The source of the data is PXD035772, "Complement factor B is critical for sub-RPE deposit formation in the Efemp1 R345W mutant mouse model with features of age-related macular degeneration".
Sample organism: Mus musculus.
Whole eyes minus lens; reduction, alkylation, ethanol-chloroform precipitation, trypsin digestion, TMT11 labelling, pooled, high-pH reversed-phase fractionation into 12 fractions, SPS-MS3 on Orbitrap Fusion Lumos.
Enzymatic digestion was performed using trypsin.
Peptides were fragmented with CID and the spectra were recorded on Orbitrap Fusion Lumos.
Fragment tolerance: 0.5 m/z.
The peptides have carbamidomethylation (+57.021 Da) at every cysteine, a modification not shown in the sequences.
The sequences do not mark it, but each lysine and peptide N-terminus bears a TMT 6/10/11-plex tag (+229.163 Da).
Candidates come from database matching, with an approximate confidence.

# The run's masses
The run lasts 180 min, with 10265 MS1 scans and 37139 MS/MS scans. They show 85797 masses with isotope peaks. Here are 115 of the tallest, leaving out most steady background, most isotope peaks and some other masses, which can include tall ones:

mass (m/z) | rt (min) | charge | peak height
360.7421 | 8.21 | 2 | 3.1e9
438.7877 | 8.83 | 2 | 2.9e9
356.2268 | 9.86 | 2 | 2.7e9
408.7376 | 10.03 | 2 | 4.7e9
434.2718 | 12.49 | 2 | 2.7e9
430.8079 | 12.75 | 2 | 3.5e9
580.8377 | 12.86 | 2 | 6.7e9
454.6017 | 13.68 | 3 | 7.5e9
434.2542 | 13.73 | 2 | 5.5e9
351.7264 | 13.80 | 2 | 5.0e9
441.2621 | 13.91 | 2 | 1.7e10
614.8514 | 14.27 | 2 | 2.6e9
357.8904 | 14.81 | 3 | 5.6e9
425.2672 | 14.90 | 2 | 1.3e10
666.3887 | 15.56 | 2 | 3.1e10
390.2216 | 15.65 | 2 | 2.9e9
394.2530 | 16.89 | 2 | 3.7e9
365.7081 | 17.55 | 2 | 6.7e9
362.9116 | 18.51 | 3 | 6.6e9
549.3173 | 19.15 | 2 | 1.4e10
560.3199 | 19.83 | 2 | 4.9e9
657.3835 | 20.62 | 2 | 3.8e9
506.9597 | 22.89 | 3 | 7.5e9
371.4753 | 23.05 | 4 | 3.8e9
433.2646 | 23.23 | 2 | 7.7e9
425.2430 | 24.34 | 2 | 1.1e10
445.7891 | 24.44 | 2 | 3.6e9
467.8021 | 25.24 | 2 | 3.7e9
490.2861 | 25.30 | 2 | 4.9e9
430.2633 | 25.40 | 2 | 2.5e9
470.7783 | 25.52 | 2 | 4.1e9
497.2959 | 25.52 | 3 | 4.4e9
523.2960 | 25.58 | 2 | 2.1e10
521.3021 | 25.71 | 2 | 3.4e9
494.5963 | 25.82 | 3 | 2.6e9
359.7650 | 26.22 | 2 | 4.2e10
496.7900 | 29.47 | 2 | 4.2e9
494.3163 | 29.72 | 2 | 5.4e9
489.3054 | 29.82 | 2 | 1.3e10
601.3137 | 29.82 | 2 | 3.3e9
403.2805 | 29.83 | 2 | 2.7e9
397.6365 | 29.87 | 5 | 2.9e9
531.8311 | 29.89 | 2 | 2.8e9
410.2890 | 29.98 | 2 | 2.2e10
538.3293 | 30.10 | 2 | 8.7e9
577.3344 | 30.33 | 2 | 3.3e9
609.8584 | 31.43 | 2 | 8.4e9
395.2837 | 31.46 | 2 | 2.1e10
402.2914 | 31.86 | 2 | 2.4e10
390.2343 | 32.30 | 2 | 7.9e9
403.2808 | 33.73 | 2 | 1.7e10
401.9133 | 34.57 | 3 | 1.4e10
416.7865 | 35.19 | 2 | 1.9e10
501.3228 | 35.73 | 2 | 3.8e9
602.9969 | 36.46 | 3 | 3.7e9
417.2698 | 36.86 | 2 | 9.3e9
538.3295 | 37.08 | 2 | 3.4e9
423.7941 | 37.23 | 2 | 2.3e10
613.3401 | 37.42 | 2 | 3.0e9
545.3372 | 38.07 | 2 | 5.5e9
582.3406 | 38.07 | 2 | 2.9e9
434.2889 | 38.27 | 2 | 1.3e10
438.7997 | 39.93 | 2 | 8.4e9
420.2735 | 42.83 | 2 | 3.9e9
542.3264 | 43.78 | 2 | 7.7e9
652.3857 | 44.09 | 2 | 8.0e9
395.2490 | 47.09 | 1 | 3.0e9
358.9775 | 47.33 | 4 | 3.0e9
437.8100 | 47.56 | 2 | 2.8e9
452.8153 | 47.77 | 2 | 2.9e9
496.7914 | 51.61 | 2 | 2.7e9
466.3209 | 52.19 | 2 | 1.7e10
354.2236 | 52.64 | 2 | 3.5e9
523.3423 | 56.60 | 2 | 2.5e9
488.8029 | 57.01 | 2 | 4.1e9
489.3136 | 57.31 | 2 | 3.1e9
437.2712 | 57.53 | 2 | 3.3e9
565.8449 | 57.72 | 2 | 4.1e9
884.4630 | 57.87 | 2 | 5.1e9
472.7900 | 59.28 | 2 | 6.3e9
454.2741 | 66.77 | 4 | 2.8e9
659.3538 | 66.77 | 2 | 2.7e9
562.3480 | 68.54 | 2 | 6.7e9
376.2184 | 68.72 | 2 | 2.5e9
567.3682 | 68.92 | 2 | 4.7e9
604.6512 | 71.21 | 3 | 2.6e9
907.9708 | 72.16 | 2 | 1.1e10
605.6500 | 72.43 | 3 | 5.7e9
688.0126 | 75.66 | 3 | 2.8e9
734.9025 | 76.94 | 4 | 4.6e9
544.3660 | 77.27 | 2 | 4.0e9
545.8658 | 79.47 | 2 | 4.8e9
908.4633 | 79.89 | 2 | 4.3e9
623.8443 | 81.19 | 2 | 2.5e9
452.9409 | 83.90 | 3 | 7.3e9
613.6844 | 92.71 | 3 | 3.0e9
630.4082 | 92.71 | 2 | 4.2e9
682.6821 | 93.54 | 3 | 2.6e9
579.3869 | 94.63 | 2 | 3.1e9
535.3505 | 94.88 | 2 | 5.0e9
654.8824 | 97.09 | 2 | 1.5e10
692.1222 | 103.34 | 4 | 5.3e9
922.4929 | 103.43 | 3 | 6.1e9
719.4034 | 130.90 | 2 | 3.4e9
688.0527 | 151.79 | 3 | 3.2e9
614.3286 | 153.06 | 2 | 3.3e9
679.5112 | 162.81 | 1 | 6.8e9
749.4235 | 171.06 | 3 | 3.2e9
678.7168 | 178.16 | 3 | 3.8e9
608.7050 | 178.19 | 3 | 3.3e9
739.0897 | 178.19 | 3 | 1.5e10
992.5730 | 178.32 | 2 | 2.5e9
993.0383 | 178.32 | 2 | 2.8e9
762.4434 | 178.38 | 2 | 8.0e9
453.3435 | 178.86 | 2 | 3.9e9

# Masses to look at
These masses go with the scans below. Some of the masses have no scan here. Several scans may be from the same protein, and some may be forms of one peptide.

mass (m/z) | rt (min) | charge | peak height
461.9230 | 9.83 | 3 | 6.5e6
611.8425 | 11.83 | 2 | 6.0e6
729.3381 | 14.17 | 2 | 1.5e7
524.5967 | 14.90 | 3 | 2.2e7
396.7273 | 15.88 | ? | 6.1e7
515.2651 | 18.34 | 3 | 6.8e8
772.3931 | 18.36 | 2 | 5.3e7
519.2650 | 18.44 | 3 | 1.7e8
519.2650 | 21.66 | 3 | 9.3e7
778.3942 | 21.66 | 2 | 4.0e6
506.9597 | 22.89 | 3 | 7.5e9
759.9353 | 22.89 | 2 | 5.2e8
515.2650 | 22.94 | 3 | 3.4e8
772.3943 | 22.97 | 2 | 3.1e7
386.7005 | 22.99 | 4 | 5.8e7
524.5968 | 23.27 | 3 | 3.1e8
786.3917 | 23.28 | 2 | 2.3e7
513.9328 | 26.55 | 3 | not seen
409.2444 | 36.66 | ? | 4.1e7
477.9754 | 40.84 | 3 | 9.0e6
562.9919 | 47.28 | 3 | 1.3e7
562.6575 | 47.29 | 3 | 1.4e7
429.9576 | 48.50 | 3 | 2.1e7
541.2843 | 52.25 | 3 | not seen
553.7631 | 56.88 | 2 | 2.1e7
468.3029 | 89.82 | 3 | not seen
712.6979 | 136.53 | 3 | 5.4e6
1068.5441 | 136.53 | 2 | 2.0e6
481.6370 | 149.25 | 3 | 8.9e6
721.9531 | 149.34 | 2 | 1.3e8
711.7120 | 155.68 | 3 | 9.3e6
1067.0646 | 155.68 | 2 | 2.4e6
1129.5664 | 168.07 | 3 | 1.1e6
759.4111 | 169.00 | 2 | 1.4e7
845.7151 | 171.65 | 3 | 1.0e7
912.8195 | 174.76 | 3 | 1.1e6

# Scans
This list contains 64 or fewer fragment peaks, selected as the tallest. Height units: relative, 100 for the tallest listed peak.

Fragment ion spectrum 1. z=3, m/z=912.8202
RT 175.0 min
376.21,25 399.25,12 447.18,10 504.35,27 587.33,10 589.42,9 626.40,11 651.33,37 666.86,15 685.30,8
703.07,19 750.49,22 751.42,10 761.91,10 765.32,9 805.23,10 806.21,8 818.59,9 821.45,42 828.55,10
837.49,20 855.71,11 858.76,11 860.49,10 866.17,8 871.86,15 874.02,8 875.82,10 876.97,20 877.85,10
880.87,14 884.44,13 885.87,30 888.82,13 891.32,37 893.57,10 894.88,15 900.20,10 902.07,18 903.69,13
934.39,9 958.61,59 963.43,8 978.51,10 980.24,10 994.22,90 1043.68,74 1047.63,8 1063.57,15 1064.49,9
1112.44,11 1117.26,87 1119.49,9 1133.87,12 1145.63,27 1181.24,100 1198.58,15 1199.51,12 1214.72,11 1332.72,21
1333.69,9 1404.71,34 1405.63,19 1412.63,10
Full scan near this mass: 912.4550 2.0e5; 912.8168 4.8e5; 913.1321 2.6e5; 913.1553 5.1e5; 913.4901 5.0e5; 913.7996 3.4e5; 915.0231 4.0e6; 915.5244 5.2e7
Best hit: HLLGDTNYAW(+3.99)PTAEIAVM(+15.99)GAK
Estimated probability: 0.90
Ions assigned: 376.21 = y1; 447.18 = y2; 504.35 = y3; 651.33 = y4; 666.86 = y11(2+); 703.07 = b10(2+); 750.49 = y5; 761.91 = y12(2+); 765.32 = b5; 821.45 = y6; 828.55 = b13-H2O(2+); 837.49 = b13(2+); 902.07 = b14(2+); 934.39 = y7; 958.61 = b15(2+); 963.43 = b7-NH3; 994.22 = b16(2+); 1043.68 = b17(2+); 1063.57 = y8; 1064.49 = y8 M+1; 1117.26 = b18(2+); 1145.63 = b19(2+); 1181.24 = b20(2+); 1214.72 = b9; 1332.72 = y11; 1333.69 = y11 M+1; 1404.71 = b10; 1405.63 = b10 M+1

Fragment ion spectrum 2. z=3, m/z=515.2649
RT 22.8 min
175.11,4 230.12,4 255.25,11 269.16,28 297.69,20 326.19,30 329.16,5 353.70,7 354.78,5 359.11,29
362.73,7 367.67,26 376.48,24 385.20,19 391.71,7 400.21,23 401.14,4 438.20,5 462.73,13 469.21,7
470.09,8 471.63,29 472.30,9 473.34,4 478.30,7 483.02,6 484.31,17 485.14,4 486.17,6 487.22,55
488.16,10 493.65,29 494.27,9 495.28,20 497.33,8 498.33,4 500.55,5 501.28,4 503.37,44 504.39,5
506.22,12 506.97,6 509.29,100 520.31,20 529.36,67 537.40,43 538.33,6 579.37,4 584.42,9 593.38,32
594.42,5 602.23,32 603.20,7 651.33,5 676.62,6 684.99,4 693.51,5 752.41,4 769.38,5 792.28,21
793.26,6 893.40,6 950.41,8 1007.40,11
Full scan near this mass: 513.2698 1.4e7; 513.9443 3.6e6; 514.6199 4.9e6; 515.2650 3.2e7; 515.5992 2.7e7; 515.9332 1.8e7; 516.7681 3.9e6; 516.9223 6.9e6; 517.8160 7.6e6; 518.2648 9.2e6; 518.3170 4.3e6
Best hit: VAHGGTW(+3.99)DQPSR
Estimated probability: 0.90
Ions assigned: 175.11 = y1; 269.16 = b3(2+); 297.69 = b4(2+); 326.19 = b5(2+); 329.16 = b1; 359.11 = y3; 367.67 = b6-H2O(2+); 400.21 = b2; 401.14 = b2 M+1; 438.20 = y7-H2O(2+); 462.73 = b7-H2O(2+); 469.21 = y4-H2O; 471.63 = b7(2+); 487.22 = y4; 488.16 = y4 M+1; 495.28 = y9-H2O(2+); 520.31 = b8-H2O(2+); 529.36 = b8(2+); 537.40 = b3; 538.33 = b3 M+1; 584.42 = b9-H2O(2+); 593.38 = b9(2+); 602.23 = y5; 603.20 = y5 M+1; 651.33 = b5; 752.41 = b6; 792.28 = y6; 793.26 = y6 M+1; 893.40 = y7; 950.41 = y8; 1007.40 = y9

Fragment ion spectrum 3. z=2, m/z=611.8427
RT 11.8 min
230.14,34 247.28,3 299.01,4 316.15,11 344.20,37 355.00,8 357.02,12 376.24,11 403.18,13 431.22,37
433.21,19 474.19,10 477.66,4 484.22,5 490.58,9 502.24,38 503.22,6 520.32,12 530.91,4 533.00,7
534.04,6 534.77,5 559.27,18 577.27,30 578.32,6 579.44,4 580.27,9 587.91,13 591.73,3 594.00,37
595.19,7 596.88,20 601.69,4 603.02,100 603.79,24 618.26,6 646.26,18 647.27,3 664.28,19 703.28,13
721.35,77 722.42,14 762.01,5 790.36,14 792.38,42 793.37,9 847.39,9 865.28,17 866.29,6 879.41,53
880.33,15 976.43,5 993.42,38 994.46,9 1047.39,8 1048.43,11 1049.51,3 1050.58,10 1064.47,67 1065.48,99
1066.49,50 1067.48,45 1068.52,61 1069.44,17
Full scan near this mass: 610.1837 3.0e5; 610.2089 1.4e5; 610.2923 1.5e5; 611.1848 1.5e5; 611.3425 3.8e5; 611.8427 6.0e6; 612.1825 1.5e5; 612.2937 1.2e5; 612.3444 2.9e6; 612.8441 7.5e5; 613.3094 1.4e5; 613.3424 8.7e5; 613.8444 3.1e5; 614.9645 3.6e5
Best hit: NSAGSGSGK
Estimated probability: 0.99
Ions assigned: 316.15 = a1; 344.20 = b1; 376.24 = y1; 403.18 = a2; 431.22 = b2; 433.21 = y2; 474.19 = a3; 484.22 = b3-H2O; 502.24 = b3; 520.32 = y3; 559.27 = b4; 577.27 = y4; 578.32 = y4 M+1; 603.02 = prec-H2O(2+); 618.26 = a5; 646.26 = b5; 664.28 = y5; 703.28 = b6; 721.35 = y6; 722.42 = y6 M+1; 790.36 = b7; 792.38 = y7; 793.37 = y7 M+1; 847.39 = b8; 879.41 = y8; 880.33 = y8 M+1

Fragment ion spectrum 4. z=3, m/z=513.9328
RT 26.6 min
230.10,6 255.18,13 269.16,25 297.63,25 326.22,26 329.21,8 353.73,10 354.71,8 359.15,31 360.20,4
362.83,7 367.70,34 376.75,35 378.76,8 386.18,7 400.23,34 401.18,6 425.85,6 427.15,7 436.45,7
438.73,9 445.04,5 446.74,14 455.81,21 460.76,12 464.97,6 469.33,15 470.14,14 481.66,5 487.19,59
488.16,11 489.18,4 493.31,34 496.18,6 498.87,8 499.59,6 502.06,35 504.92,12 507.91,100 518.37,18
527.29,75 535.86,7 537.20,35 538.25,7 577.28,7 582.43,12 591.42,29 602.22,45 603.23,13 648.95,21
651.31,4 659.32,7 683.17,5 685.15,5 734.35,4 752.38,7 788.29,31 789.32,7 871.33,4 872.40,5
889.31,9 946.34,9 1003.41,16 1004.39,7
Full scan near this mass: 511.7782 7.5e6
Against scan 2, the neutral mass is about 4.00 Da lighter. Recurring here: scan 2's b3(2+), b4(2+), b5, b5(2+), b6, y3, y4 and y5. Moved by the same mass, divided by the ion's charge: scan 2's b8(2+) to 527.29, b9(2+) to 591.42, y6 to 788.29, y7 to 889.31, y8 to 946.34.
Best hit: VAHGGTWDQPSR
Estimated probability: 0.99
Ions assigned: 269.16 = b3(2+); 297.63 = b4(2+); 326.22 = b5(2+); 329.21 = b1; 359.15 = y3; 360.20 = y3 M+1; 367.70 = b6-H2O(2+); 376.75 = b6(2+); 400.23 = b2; 401.18 = b2 M+1; 460.76 = b7-H2O(2+); 487.19 = y4; 488.16 = y4 M+1; 502.06 = y9(2+); 507.91 = prec-H2O(3+); 518.37 = b8-H2O(2+); 527.29 = b8(2+); 537.20 = b3; 538.25 = b3 M+1; 582.43 = b9-H2O(2+); 591.42 = b9(2+); 602.22 = y5; 603.23 = y5 M+1; 651.31 = b5; 734.35 = b6-H2O; 752.38 = b6; 788.29 = y6; 789.32 = y6 M+1; 871.33 = y7-H2O; 889.31 = y7; 946.34 = y8; 1003.41 = y9; 1004.39 = y9 M+1

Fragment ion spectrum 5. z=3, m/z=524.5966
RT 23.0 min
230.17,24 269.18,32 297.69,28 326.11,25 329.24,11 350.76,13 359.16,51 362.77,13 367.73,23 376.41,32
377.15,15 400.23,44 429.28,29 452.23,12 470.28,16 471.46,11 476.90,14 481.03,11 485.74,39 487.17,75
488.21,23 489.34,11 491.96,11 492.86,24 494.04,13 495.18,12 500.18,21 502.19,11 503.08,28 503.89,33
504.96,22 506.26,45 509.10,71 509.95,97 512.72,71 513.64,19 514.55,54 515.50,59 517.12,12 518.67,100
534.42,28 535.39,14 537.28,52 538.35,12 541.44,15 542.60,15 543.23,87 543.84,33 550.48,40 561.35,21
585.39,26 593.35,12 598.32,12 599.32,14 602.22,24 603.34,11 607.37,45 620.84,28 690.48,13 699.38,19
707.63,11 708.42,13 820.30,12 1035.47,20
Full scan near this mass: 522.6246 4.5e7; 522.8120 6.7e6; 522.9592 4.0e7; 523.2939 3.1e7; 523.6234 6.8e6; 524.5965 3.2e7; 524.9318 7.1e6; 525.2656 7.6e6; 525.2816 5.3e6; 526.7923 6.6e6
Relative to scan 4, the neutral mass is about 31.99 Da heavier. Shared peaks include that scan's b3, b3(2+), b4(2+), b5(2+), b6(2+), y3, y4 and y5. Moved by the same mass, divided by the ion's charge: that scan's b8(2+) to 543.23, b9(2+) to 607.37, y6 to 820.30, y9 to 1035.47.
Best hit: VAHGGTW(+31.99)DQPSR
Estimated probability: 0.90
Ions assigned: 269.18 = b3(2+); 297.69 = b4(2+); 326.11 = b5(2+); 329.24 = b1; 359.16 = y3; 367.73 = b6-H2O(2+); 377.15 = b6(2+); 400.23 = b2; 470.28 = y4-NH3; 476.90 = b7-H2O(2+); 485.74 = b7(2+); 487.17 = y4; 488.21 = y4 M+1; 509.10 = a3 or y9-H2O(2+); 534.42 = b8-H2O(2+); 537.28 = b3; 538.35 = b3 M+1; 543.23 = b8(2+); 602.22 = y5; 603.34 = y5 M+1; 607.37 = b9(2+); 690.48 = b11-H2O(2+); 699.38 = b11(2+); 820.30 = y6; 1035.47 = y9

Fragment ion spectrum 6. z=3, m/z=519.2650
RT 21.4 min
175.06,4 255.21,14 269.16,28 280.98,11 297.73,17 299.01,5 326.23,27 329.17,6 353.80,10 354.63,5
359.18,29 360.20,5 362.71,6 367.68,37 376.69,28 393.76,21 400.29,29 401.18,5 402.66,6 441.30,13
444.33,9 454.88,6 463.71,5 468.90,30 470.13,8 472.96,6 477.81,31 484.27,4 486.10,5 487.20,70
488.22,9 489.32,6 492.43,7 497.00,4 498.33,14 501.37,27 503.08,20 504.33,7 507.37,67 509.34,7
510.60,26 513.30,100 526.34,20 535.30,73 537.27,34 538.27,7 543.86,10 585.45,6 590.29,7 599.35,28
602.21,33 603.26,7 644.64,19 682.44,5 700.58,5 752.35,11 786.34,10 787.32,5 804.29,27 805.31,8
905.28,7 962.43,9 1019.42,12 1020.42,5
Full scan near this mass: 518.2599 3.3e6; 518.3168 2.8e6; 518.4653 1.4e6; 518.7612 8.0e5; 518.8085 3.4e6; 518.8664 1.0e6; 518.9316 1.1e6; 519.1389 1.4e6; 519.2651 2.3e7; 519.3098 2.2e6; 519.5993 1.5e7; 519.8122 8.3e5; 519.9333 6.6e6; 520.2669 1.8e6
Against scan 4, the neutral mass is about 16.00 Da heavier. Recurring here: scan 4's b3(2+), b4(2+), b5(2+), b6, b6(2+), y3, y4 and y5. Moved by the same mass, divided by the ion's charge: scan 4's b8(2+) to 535.30, b9(2+) to 599.35, y6 to 804.29, y7 to 905.28, y8 to 962.43.
Best hit: VAHGGTW(+15.99)DQPSR
Estimated probability: 0.90
Ions assigned: 175.06 = y1; 269.16 = b3(2+); 297.73 = b4(2+); 326.23 = b5(2+); 329.17 = b1; 359.18 = y3; 360.20 = y3 M+1; 367.68 = b6-H2O(2+); 376.69 = b6(2+); 393.76 = y6-H2O(2+); 400.29 = b2; 401.18 = b2 M+1; 402.66 = y6(2+); 444.33 = y7-H2O(2+); 468.90 = b7-H2O(2+); 477.81 = b7(2+); 487.20 = y4; 488.22 = y4 M+1; 501.37 = y9-H2O(2+); 509.34 = a3; 510.60 = y9(2+); 513.30 = prec-H2O(3+); 526.34 = b8-H2O(2+); 535.30 = b8(2+); 537.27 = b3; 538.27 = b3 M+1; 590.29 = b9-H2O(2+); 599.35 = b9(2+); 602.21 = y5; 603.26 = y5 M+1; 752.35 = b6; 786.34 = y6-H2O; 804.29 = y6; 805.31 = y6 M+1; 905.28 = y7; 962.43 = y8; 1019.42 = y9; 1020.42 = y9 M+1

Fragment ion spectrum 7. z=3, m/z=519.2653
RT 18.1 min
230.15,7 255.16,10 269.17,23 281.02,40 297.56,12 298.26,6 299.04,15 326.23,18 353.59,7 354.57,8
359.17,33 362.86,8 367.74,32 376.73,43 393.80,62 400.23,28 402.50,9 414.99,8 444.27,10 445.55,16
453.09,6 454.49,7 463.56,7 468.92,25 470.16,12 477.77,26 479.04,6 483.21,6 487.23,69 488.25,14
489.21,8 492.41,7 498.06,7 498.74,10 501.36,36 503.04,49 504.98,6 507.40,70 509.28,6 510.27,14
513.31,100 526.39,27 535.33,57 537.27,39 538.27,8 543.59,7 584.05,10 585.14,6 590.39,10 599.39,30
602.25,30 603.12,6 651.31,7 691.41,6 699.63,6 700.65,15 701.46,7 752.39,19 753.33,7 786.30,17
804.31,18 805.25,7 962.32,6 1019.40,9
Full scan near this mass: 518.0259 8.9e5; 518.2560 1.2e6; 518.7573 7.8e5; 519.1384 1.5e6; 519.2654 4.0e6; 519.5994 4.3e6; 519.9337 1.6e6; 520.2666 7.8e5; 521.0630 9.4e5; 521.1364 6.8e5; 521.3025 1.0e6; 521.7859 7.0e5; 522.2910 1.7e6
Same precursor as scan 6, but 3 min earlier. Shared peaks include that scan's y3, y4, y5, y6, y6(2+), y8, y9 and y9(2+).
Best hit: VAHGGTW(+15.99)DQPSR
Estimated probability: 0.90
Ions assigned: 269.17 = b3(2+); 297.56 = b4(2+); 326.23 = b5(2+); 359.17 = y3; 367.74 = b6-H2O(2+); 376.73 = b6(2+); 393.80 = y6-H2O(2+); 400.23 = b2; 402.50 = y6(2+); 444.27 = y7-H2O(2+); 453.09 = y7(2+); 468.92 = b7-H2O(2+); 477.77 = b7(2+); 487.23 = y4; 488.25 = y4 M+1; 501.36 = y9-H2O(2+); 509.28 = a3; 510.27 = y9(2+); 513.31 = prec-H2O(3+); 526.39 = b8-H2O(2+); 535.33 = b8(2+); 537.27 = b3; 538.27 = b3 M+1; 590.39 = b9-H2O(2+); 599.39 = b9(2+); 602.25 = y5; 603.12 = y5 M+1; 651.31 = b5; 691.41 = b11(2+); 752.39 = b6; 753.33 = b6 M+1; 786.30 = y6-H2O; 804.31 = y6; 805.25 = y6 M+1; 962.32 = y8; 1019.40 = y9

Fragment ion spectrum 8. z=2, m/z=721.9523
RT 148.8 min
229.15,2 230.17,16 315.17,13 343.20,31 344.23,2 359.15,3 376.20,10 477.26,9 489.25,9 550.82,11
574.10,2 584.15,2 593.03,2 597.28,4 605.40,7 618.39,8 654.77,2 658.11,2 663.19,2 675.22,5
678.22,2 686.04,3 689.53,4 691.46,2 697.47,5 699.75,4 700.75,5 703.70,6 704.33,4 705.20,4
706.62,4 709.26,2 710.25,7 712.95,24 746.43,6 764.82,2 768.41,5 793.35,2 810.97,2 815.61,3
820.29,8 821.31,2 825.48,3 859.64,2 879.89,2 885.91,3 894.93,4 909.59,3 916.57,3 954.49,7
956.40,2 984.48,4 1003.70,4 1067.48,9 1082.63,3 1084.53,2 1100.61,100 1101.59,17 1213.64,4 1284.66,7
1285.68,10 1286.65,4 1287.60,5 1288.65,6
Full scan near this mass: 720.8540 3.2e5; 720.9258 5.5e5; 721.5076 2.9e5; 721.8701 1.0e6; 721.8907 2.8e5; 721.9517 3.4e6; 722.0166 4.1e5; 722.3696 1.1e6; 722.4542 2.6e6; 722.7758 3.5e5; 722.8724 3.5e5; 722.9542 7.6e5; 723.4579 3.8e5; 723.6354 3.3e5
Best hit: IPSGLQELK
Estimated probability: 0.99
Ions assigned: 315.17 = a1; 343.20 = b1; 359.15 = y1-NH3; 376.20 = y1; 489.25 = y2; 550.82 = y8(2+); 618.39 = y3; 697.47 = b5; 712.95 = prec-H2O(2+); 746.43 = y4; 825.48 = b6; 916.57 = y6; 954.49 = b7; 1067.48 = b8; 1082.63 = y8-H2O; 1100.61 = y8; 1101.59 = y8 M+1

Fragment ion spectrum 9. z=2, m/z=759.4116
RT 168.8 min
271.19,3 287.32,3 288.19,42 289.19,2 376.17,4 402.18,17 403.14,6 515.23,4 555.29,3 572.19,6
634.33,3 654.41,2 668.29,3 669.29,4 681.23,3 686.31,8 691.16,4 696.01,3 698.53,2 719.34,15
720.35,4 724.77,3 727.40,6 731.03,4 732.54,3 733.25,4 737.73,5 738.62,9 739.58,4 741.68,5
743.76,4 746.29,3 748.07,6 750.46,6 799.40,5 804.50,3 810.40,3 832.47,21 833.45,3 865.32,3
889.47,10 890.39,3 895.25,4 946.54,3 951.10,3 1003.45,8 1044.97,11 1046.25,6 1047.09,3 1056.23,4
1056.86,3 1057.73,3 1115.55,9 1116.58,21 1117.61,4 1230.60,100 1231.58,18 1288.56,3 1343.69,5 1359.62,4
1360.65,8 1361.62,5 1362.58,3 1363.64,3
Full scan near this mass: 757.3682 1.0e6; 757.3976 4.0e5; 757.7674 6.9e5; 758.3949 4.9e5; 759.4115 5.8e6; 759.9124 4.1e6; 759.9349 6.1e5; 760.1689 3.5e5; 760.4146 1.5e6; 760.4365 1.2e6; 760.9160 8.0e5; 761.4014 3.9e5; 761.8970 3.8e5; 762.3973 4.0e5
Best hit: GDLGFLGPEDLR
Estimated probability: 0.99
Ions assigned: 271.19 = y2-NH3; 288.19 = y2; 402.18 = b2; 572.19 = b4; 668.29 = y6-H2O; 669.29 = y6-NH3; 686.31 = y6; 719.34 = b5; 720.35 = b5 M+1; 750.46 = prec-H2O(2+); 799.40 = y7; 804.50 = a6; 832.47 = b6; 833.45 = b6 M+1; 889.47 = b7; 890.39 = b7 M+1; 946.54 = y8; 1003.45 = y9; 1115.55 = b9; 1116.58 = y10; 1117.61 = y10 M+1; 1230.60 = b10; 1231.58 = y11; 1343.69 = b11

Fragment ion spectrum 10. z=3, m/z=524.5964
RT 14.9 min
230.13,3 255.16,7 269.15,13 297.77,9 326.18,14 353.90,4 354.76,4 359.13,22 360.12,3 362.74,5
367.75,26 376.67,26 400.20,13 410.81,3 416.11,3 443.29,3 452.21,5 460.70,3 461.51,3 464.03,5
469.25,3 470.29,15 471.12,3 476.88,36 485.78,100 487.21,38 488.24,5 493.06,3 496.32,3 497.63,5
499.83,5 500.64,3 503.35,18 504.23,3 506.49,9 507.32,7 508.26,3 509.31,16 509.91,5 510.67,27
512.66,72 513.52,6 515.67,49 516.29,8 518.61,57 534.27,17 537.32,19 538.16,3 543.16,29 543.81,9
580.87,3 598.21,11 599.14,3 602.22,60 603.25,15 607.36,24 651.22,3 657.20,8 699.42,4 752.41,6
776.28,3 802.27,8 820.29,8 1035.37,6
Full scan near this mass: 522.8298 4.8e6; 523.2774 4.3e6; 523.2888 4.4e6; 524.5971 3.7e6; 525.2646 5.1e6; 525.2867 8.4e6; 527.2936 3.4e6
The same precursor as scan 5, but 8 min earlier. Shared peaks include that scan's b8(2+), b9(2+), b11(2+), y3, y4, y5, y6 and y9.
Best hit: VAHGGTW(+31.99)DQPSR
Estimated probability: 0.90
Ions assigned: 269.15 = b3(2+); 297.77 = b4(2+); 326.18 = b5(2+); 359.13 = y3; 360.12 = y3 M+1; 367.75 = b6-H2O(2+); 376.67 = b6(2+); 400.20 = b2; 410.81 = y6(2+); 469.25 = y4-H2O; 476.88 = b7-H2O(2+); 485.78 = b7(2+); 487.21 = y4; 488.24 = y4 M+1; 509.31 = a3 or y9-H2O(2+); 534.27 = b8-H2O(2+); 537.32 = b3; 538.16 = b3 M+1; 543.16 = b8(2+); 598.21 = b9-H2O(2+); 602.22 = y5; 603.25 = y5 M+1; 607.36 = b9(2+); 699.42 = b11(2+); 752.41 = b6; 802.27 = y6-H2O; 820.29 = y6; 1035.37 = y9

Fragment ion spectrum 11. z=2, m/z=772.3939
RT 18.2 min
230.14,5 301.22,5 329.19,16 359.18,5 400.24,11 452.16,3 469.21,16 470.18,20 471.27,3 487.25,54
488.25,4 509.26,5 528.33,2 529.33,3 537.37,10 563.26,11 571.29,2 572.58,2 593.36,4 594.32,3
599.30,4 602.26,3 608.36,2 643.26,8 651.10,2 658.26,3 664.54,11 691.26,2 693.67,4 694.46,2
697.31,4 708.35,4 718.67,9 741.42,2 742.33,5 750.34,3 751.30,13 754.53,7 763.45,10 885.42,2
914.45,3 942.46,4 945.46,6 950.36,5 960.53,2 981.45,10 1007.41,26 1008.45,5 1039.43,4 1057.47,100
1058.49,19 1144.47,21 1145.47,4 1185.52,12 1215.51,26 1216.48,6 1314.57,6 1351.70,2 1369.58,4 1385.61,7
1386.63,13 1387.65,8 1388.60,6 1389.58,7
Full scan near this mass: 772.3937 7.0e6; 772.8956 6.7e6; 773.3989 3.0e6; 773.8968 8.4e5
The same neutral mass as scan 2, at another charge, but 5 min earlier. The peaks in common include scan 2's b1, b2, b3, y3, y4, y5, y8 and y9.
Best hit: VAHGGTW(+3.99)DQPSR
Estimated probability: 0.85
Not ruled out: another sequence or form (confidence 0.15)
Ions assigned: 301.22 = a1; 329.19 = b1; 359.18 = y3; 400.24 = b2; 469.21 = y4-H2O; 470.18 = y4-NH3; 471.27 = y4-NH3 M+1; 487.25 = y4; 488.25 = y4 M+1; 509.26 = a3; 537.37 = b3; 594.32 = b4; 602.26 = y5; 608.36 = y11(2+); 763.45 = prec-H2O(2+); 914.45 = a7; 942.46 = b7; 950.36 = y8; 1007.41 = y9; 1008.45 = y9 M+1; 1039.43 = b8-H2O; 1057.47 = b8; 1058.49 = b8 M+1; 1144.47 = y10; 1145.47 = y10 M+1; 1185.52 = b9; 1215.51 = y11; 1216.48 = y11 M+1; 1351.70 = b11-H2O; 1369.58 = b11

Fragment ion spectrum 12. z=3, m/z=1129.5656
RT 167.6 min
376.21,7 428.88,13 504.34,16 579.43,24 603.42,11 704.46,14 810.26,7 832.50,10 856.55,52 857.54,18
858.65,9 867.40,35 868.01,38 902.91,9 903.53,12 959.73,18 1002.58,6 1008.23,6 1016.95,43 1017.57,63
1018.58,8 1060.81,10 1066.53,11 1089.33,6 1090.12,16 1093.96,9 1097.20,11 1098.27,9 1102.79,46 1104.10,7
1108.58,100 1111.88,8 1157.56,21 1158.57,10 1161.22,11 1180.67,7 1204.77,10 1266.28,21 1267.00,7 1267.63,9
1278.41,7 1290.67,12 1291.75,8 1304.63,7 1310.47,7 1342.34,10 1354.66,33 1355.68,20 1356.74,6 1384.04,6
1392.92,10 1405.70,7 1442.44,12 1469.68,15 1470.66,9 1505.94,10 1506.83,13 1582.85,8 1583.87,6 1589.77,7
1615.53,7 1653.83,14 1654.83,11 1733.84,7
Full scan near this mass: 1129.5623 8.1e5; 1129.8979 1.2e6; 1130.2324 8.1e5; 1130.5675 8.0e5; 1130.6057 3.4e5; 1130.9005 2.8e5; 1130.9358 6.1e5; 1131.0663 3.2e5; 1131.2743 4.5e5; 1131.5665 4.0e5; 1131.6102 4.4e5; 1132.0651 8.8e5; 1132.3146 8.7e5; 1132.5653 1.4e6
Best hit: RLLEDGEDFSLNDALDSSNSM(+15.99)QTVQK
Estimated probability: 0.99
Ions assigned: 376.21 = y1; 428.88 = b5(2+); 504.34 = y2; 579.43 = b8(2+); 603.42 = y3; 704.46 = y4; 832.50 = y5; 856.55 = b5; 857.54 = b5 M+1; 867.40 = b13(2+); 902.91 = b14(2+); 959.73 = b15(2+); 1008.23 = b16-H2O(2+); 1016.95 = b16(2+); 1060.81 = b17(2+); 1066.53 = y7; 1104.10 = b18(2+); 1157.56 = b8; 1158.57 = b8 M+1; 1161.22 = b19(2+); 1180.67 = y8; 1204.77 = b20(2+); 1266.28 = y21(2+); 1267.63 = y9; 1278.41 = b21(2+); 1304.63 = b9; 1342.34 = b22(2+); 1354.66 = y10; 1355.68 = y10 M+1; 1392.92 = b23(2+); 1442.44 = b24(2+); 1469.68 = y11; 1470.66 = y11 M+1; 1582.85 = y12; 1583.87 = y12 M+1; 1653.83 = y13; 1654.83 = y13 M+1; 1733.84 = b13

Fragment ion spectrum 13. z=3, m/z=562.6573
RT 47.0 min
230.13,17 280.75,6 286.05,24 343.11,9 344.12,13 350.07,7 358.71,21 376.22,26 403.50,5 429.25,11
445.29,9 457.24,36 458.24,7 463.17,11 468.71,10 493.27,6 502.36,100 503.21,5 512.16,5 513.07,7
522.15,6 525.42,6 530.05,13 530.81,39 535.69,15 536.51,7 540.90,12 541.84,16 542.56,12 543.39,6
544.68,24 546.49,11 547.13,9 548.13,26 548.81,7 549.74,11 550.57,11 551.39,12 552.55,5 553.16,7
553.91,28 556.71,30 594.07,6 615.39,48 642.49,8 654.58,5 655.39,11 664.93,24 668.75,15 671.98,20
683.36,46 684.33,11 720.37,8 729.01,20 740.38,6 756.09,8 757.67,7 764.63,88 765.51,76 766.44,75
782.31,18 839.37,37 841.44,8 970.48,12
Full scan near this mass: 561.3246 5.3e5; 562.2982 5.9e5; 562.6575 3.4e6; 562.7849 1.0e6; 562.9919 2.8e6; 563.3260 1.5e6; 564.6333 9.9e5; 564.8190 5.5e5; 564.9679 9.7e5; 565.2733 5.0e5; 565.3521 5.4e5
Best hit: NLPEGTERPSK
Estimated probability: 0.99
Ions assigned: 280.75 = y3(2+); 344.12 = b1; 358.71 = y4(2+); 376.22 = y1; 429.25 = a2; 445.29 = y2-H2O; 457.24 = b2; 458.24 = b2 M+1; 463.17 = y2; 493.27 = y7-H2O(2+); 502.36 = y7(2+); 556.71 = prec-H2O(3+); 615.39 = y9(2+); 671.98 = y10(2+); 683.36 = b4; 684.33 = b4 M+1; 740.38 = b5; 841.44 = b6; 970.48 = b7

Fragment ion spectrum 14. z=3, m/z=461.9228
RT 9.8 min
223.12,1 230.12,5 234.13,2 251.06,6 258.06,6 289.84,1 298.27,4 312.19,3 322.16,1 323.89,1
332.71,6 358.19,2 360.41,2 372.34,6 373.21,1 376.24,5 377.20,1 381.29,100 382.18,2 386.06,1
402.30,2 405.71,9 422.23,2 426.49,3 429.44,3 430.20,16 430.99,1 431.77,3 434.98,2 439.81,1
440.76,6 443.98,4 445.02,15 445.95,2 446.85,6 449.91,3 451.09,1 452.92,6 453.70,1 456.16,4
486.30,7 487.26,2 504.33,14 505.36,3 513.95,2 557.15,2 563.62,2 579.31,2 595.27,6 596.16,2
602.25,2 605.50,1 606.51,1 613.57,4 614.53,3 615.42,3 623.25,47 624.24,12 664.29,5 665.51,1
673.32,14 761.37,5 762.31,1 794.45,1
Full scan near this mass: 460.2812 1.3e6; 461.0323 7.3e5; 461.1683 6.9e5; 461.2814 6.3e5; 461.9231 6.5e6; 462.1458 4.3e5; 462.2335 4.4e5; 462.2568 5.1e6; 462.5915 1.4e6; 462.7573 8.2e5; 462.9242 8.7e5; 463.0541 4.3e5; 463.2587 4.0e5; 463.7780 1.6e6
Best hit: QQHPCQK
Estimated probability: 0.99
Ions assigned: 376.24 = y1; 377.20 = y1 M+1; 381.29 = y4(2+); 449.91 = y5(2+); 504.33 = y2; 505.36 = y2 M+1; 595.27 = a3; 623.25 = b3; 624.24 = b3 M+1; 664.29 = y3; 761.37 = y4; 762.31 = y4 M+1

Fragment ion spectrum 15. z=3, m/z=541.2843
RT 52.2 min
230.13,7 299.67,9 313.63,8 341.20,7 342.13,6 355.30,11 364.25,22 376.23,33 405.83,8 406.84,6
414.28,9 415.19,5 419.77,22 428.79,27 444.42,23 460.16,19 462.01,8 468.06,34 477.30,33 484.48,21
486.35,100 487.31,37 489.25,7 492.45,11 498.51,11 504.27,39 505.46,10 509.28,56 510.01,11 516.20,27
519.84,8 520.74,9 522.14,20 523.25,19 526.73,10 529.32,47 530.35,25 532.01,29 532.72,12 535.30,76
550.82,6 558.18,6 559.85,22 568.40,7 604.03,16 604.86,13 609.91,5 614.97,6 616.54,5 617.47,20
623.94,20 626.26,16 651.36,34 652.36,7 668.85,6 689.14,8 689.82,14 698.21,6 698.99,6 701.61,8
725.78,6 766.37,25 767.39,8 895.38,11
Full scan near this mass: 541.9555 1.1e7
Best hit: VCHTEDFQK
Estimated probability: 0.99
Ions assigned: 313.63 = b3(2+); 355.30 = b4-H2O(2+); 364.25 = b4(2+); 376.23 = y1; 419.77 = b5-H2O(2+); 428.79 = b5(2+); 477.30 = b6-H2O(2+); 486.35 = b6(2+); 489.25 = b2; 504.27 = y2; 505.46 = y2 M+1; 535.30 = prec-H2O(3+); 550.82 = b7-H2O(2+); 559.85 = b7(2+); 623.94 = b8(2+); 626.26 = b3; 651.36 = y3; 652.36 = y3 M+1; 766.37 = y4; 767.39 = y4 M+1; 895.38 = y5

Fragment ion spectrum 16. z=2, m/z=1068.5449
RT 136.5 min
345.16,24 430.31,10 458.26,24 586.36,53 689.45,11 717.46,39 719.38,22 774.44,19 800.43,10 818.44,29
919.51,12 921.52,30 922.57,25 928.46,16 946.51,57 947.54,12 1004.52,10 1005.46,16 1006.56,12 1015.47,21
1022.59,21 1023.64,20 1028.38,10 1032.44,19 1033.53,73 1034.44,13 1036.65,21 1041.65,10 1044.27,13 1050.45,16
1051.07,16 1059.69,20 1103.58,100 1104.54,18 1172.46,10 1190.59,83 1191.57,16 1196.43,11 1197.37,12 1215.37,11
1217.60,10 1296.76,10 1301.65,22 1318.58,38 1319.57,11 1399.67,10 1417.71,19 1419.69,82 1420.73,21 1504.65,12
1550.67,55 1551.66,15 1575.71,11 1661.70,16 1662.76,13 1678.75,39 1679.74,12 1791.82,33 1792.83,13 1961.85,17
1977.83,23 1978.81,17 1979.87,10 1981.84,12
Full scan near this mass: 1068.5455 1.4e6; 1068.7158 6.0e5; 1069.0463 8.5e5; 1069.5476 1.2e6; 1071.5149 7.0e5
Best hit: DIQMTQSPSSLSASLGER
Estimated probability: 0.99
Ions assigned: 345.16 = b1; 430.31 = a2; 458.26 = b2; 586.36 = b3; 689.45 = a4; 717.46 = b4; 719.38 = y7; 800.43 = b5-H2O; 818.44 = b5; 919.51 = y9; 928.46 = b6-H2O; 946.51 = b6; 947.54 = b6 M+1; 1005.46 = a7; 1015.47 = b7-H2O; 1033.53 = b7; 1034.44 = b7 M+1; 1059.69 = prec-H2O(2+); 1103.58 = y11; 1104.54 = y11 M+1; 1190.59 = y12; 1191.57 = y12 M+1; 1217.60 = b9; 1301.65 = y13-NH3; 1318.58 = y13; 1319.57 = y13 M+1; 1399.67 = b11-H2O; 1417.71 = b11; 1419.69 = y14; 1420.73 = y14 M+1; 1504.65 = b12; 1550.67 = y15; 1551.66 = y15 M+1; 1575.71 = b13; 1661.70 = y16-NH3; 1678.75 = y16; 1679.74 = y16 M+1; 1791.82 = y17; 1792.83 = y17 M+1; 1961.85 = b17

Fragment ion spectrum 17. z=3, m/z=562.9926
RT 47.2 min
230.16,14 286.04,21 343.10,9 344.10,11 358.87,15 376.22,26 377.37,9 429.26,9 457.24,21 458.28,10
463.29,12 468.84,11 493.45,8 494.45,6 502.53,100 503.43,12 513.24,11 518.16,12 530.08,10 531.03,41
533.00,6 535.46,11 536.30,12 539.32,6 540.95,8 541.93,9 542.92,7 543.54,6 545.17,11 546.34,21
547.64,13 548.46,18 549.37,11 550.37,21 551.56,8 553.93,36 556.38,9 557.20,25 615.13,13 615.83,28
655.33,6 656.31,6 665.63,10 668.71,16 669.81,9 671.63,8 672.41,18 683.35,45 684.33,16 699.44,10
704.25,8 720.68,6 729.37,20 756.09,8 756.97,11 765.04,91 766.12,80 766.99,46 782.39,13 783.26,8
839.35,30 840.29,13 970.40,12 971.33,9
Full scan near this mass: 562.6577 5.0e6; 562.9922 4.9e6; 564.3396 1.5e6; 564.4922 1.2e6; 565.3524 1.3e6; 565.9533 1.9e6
Best hit: NLPEGTERPSK as its M+1 isotope
Estimated probability: 0.98
Ions assigned: 344.10 = b1; 358.87 = y4(2+); 376.22 = y1; 377.37 = y1 M+1; 429.26 = a2; 457.24 = b2; 463.29 = y2; 502.53 = y7(2+); 536.30 = b3-H2O; 615.83 = y9(2+); 655.33 = a4; 683.35 = b4; 684.33 = b4 M+1; 699.44 = y4-NH3; 970.40 = b7; 971.33 = b7 M+1

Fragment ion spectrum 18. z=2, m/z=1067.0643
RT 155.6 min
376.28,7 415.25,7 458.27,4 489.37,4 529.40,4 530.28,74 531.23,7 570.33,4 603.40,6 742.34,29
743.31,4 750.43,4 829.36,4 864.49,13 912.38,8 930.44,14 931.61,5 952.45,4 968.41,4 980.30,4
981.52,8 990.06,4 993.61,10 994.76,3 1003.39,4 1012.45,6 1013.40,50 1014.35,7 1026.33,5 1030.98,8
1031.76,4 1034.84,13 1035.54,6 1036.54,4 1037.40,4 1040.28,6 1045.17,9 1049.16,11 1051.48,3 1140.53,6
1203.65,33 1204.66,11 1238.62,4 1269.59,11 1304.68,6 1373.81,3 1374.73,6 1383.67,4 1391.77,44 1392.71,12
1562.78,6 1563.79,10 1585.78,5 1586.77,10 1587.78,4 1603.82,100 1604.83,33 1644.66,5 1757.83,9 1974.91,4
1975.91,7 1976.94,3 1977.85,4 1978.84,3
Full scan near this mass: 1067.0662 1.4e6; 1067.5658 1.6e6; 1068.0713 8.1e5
Best hit: GQDPDSTPLENFNIK
Estimated probability: 0.99
Ions assigned: 376.28 = y1; 415.25 = b2; 489.37 = y2; 530.28 = b3; 531.23 = b3 M+1; 603.40 = y3; 742.34 = b5; 743.31 = b5 M+1; 750.43 = y4; 829.36 = b6; 864.49 = y5; 912.38 = b7-H2O; 930.44 = b7; 931.61 = b7 M+1; 993.61 = y6; 994.76 = y6 M+1; 1140.53 = b9; 1203.65 = y8; 1204.66 = y8 M+1; 1269.59 = b10; 1304.68 = y9; 1373.81 = y10-H2O; 1374.73 = y10-NH3; 1383.67 = b11; 1391.77 = y10; 1392.71 = y10 M+1; 1585.78 = y12-H2O; 1586.77 = y12-NH3; 1587.78 = y12-NH3 M+1; 1603.82 = y12; 1604.83 = y12 M+1; 1644.66 = b13; 1757.83 = b14

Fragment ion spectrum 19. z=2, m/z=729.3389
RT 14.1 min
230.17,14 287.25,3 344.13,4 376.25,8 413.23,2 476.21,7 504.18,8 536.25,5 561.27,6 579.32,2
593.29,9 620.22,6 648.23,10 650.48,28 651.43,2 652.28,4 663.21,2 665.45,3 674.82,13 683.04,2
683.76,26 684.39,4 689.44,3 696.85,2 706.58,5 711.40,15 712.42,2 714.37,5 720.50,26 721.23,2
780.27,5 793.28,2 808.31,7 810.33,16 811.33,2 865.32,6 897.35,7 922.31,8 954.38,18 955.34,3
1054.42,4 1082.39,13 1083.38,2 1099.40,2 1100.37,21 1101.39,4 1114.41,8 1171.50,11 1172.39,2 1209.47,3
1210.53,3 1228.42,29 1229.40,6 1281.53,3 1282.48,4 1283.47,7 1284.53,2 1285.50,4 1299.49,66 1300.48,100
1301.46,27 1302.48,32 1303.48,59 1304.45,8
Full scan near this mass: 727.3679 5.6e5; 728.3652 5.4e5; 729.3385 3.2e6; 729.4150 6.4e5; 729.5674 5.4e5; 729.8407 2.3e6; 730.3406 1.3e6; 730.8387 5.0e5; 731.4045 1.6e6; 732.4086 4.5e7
Best hit: GGCGSCGGCK
Estimated probability: 0.99
Ions assigned: 287.25 = b1; 344.13 = b2; 376.25 = y1; 476.21 = a3; 504.18 = b3; 536.25 = y2; 561.27 = b4; 593.29 = y3; 620.22 = a5; 648.23 = b5; 650.48 = y4; 651.43 = y4 M+1; 720.50 = prec-H2O(2+); 780.27 = a6; 793.28 = y5-NH3; 808.31 = b6; 810.33 = y5; 811.33 = y5 M+1; 865.32 = b7; 897.35 = y6; 922.31 = b8; 954.38 = y7; 955.34 = y7 M+1; 1054.42 = a9; 1082.39 = b9; 1083.38 = b9 M+1; 1114.41 = y8; 1171.50 = y9; 1172.39 = y9 M+1

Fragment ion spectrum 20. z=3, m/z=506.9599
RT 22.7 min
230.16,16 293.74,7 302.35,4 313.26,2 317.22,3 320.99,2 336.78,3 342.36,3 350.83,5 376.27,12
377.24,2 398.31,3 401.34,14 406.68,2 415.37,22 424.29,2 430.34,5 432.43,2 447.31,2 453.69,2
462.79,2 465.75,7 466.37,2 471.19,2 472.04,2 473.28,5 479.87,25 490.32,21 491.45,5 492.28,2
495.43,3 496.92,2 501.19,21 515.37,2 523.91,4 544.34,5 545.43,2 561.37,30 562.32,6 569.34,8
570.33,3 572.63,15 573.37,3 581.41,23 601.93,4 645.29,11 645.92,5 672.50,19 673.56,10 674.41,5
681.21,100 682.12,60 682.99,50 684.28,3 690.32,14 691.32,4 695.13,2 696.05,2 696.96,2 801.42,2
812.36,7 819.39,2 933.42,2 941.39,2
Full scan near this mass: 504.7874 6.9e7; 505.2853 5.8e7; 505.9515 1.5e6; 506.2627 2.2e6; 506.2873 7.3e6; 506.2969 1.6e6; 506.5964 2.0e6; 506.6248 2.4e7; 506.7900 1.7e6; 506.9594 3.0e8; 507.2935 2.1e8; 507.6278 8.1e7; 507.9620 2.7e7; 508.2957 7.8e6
Best hit: SLRNEEANK
Estimated probability: 0.99
Ions assigned: 293.74 = b3(2+); 317.22 = b1; 350.83 = b4(2+); 376.27 = y1; 377.24 = y1 M+1; 401.34 = y5-H2O(2+); 415.37 = b5(2+); 430.34 = b2; 473.28 = y2-NH3; 479.87 = b6(2+); 490.32 = y2; 491.45 = y2 M+1; 501.19 = prec-H2O(3+); 515.37 = b7(2+); 544.34 = y3-NH3; 545.43 = y3-NH3 M+1; 561.37 = y3; 562.32 = y3 M+1; 569.34 = b3-NH3; 570.33 = b3-NH3 M+1; 572.63 = b8(2+); 601.93 = y8(2+); 690.32 = y4; 691.32 = y4 M+1; 819.39 = y5; 933.42 = y6

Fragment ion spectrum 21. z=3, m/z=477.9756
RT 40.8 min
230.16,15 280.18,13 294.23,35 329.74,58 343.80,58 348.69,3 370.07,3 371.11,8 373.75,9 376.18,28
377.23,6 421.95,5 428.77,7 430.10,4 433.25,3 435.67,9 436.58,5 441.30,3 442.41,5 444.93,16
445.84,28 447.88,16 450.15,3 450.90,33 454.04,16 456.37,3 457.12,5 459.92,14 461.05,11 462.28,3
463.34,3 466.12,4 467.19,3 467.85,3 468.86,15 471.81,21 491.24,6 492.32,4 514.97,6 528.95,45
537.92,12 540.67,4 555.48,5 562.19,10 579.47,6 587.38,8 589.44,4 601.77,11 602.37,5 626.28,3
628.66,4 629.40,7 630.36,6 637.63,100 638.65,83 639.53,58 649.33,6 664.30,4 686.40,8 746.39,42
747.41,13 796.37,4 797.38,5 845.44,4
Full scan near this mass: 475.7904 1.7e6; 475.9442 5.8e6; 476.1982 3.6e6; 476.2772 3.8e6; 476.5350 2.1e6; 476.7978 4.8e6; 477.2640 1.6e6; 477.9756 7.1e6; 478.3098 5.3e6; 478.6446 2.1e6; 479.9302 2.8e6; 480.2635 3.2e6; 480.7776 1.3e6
Best hit: KVPSADK
Estimated probability: 0.90
Ions assigned: 294.23 = b1(2+); 343.80 = b2(2+); 373.75 = y5(2+); 376.18 = y1; 377.23 = y1 M+1; 435.67 = b4(2+); 491.24 = y2; 528.95 = b6(2+); 562.19 = y3; 587.38 = b1; 649.33 = y4; 686.40 = b2; 746.39 = y5; 747.41 = y5 M+1; 845.44 = y6

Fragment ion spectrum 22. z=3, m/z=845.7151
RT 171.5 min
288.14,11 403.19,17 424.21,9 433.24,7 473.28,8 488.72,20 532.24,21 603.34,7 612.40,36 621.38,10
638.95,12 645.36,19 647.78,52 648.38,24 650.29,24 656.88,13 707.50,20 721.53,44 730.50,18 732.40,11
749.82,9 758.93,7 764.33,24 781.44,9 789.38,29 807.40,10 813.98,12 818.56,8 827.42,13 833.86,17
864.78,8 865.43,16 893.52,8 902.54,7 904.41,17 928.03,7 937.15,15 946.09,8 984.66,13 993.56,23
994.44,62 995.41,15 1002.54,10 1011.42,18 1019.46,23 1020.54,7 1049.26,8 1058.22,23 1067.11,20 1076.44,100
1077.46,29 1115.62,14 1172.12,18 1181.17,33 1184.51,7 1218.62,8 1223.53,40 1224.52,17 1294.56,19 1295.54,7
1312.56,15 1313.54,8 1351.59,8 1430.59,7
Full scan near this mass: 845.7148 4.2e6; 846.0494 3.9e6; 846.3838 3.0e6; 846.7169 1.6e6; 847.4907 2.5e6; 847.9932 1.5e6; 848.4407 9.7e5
Best hit: M(+15.99)CINTEW(+3.99)GAFGDDGSLEDIR
Estimated probability: 0.90
Ions assigned: 288.14 = y2; 403.19 = y3; 433.24 = b5(2+); 532.24 = y4; 603.34 = y11-H2O(2+); 612.40 = y11(2+); 621.38 = b8(2+); 638.95 = y12-H2O(2+); 645.36 = y5; 647.78 = y12(2+); 650.29 = b3; 656.88 = b9(2+); 721.53 = b10-H2O(2+); 730.50 = b10(2+); 732.40 = y6; 749.82 = b11-H2O(2+); 758.93 = b11(2+); 764.33 = b4; 789.38 = y7; 807.40 = b12-H2O(2+); 865.43 = b5; 893.52 = b14-H2O(2+); 902.54 = b14(2+); 904.41 = y8; 946.09 = b15(2+); 993.56 = b16-H2O(2+); 994.44 = b6; 995.41 = b6 M+1; 1002.54 = b16(2+); 1019.46 = y9; 1020.54 = y9 M+1; 1067.11 = b17(2+); 1076.44 = y10; 1077.46 = y10 M+1; 1115.62 = b18-H2O(2+); 1172.12 = b19-H2O(2+); 1181.17 = b19(2+); 1184.51 = b7; 1223.53 = y11; 1294.56 = y12 or b9-H2O; 1312.56 = b9; 1313.54 = b9 M+1; 1351.59 = y13

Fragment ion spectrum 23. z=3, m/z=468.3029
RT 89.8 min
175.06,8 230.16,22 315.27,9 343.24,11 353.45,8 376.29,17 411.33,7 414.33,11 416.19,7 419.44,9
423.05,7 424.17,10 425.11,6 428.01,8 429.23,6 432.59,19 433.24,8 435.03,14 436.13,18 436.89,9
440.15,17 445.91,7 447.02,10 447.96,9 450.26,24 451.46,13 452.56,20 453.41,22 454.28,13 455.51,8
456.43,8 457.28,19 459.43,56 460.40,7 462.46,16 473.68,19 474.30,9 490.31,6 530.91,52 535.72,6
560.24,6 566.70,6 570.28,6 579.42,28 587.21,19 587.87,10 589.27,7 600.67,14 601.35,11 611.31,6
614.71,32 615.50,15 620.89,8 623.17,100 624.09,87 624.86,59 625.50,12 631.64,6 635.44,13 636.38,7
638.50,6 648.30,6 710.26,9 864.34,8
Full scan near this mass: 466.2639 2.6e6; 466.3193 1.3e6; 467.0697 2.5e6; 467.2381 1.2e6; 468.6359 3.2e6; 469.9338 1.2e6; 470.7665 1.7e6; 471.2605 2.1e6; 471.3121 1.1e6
Best hit: IFVKPNAR
Estimated probability: 0.99
Ions assigned: 175.06 = y1; 315.27 = a1; 343.24 = b1; 457.28 = y4 or y6(2+); 474.30 = b4(2+); 490.31 = b2; 530.91 = y7(2+); 579.42 = b6(2+); 589.27 = b3; 614.71 = b7(2+)

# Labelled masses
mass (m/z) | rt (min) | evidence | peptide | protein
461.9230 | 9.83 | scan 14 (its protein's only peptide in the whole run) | QQHPCQK | Zbtb47 (rests on one peptide)
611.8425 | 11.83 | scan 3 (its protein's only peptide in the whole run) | NSAGSGSGK | Tprg1 (rests on one peptide)
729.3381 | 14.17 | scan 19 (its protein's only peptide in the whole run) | GGCGSCGGCK | Krtap5-2 (or a close relative) (rests on one peptide)
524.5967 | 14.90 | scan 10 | VAHGGTW(+31.99)DQPSR | Aldh3a1
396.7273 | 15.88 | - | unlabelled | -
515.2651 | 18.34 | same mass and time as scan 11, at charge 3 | VAHGGTW(+3.99)DQPSR | Aldh3a1
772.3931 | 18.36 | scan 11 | VAHGGTW(+3.99)DQPSR | Aldh3a1
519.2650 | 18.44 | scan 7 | VAHGGTW(+15.99)DQPSR | Aldh3a1
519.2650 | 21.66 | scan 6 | VAHGGTW(+15.99)DQPSR | Aldh3a1
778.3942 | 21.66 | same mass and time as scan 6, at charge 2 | VAHGGTW(+15.99)DQPSR | Aldh3a1
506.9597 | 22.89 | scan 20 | SLRNEEANK | Aldh3a1
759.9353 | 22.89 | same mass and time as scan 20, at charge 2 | SLRNEEANK | Aldh3a1
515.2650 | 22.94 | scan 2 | VAHGGTW(+3.99)DQPSR | Aldh3a1
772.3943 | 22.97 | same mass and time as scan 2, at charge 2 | VAHGGTW(+3.99)DQPSR | Aldh3a1
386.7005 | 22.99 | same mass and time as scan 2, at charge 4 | VAHGGTW(+3.99)DQPSR | Aldh3a1
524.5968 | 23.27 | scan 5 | VAHGGTW(+31.99)DQPSR | Aldh3a1
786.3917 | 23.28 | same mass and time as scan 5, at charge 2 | VAHGGTW(+31.99)DQPSR | Aldh3a1
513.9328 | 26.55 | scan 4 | VAHGGTWDQPSR | Aldh3a1
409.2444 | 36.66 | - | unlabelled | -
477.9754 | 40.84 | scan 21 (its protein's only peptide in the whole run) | KVPSADK | Slc4a5 (rests on one peptide)
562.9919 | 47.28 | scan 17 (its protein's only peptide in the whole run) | NLPEGTERPSK as its M+1 isotope | Caskin2 (rests on one peptide)
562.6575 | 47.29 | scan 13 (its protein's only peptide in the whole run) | NLPEGTERPSK | Caskin2 (rests on one peptide)
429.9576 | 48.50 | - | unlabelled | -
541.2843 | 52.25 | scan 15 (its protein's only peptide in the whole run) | VCHTEDFQK | Cpxm2 (rests on one peptide)
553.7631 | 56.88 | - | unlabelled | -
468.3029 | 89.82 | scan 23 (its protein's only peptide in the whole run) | IFVKPNAR | Exosc10 (rests on one peptide)
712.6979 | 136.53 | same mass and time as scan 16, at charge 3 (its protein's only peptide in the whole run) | DIQMTQSPSSLSASLGER | Igkv9-120 (or a close relative) (rests on one peptide)
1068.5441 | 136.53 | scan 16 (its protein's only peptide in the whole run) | DIQMTQSPSSLSASLGER | Igkv9-120 (or a close relative) (rests on one peptide)
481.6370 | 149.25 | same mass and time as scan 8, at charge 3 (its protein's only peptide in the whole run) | IPSGLQELK | Aspn (rests on one peptide)
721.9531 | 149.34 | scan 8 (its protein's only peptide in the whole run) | IPSGLQELK | Aspn (rests on one peptide)
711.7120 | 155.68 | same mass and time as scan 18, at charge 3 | GQDPDSTPLENFNIK | Daam1
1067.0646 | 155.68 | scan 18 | GQDPDSTPLENFNIK | Daam1
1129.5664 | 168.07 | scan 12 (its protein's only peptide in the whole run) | RLLEDGEDFSLNDALDSSNSM(+15.99)QTVQK | Krt18 (or a close relative) (rests on one peptide)
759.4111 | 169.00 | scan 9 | GDLGFLGPEDLR | Hyou1
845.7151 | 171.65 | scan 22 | M(+15.99)CINTEW(+3.99)GAFGDDGSLEDIR | Hk1
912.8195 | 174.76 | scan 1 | HLLGDTNYAW(+3.99)PTAEIAVM(+15.99)GAK | Pccb

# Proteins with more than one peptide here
- Scans 2, 4, 5, 6, 7, 10, 11 and 20: 2 peptides of Aldehyde dehydrogenase, dimeric NADP-preferring (Aldh3a1, P47739). These scans cover residues 303-314 and 432-440 of its 453 residues.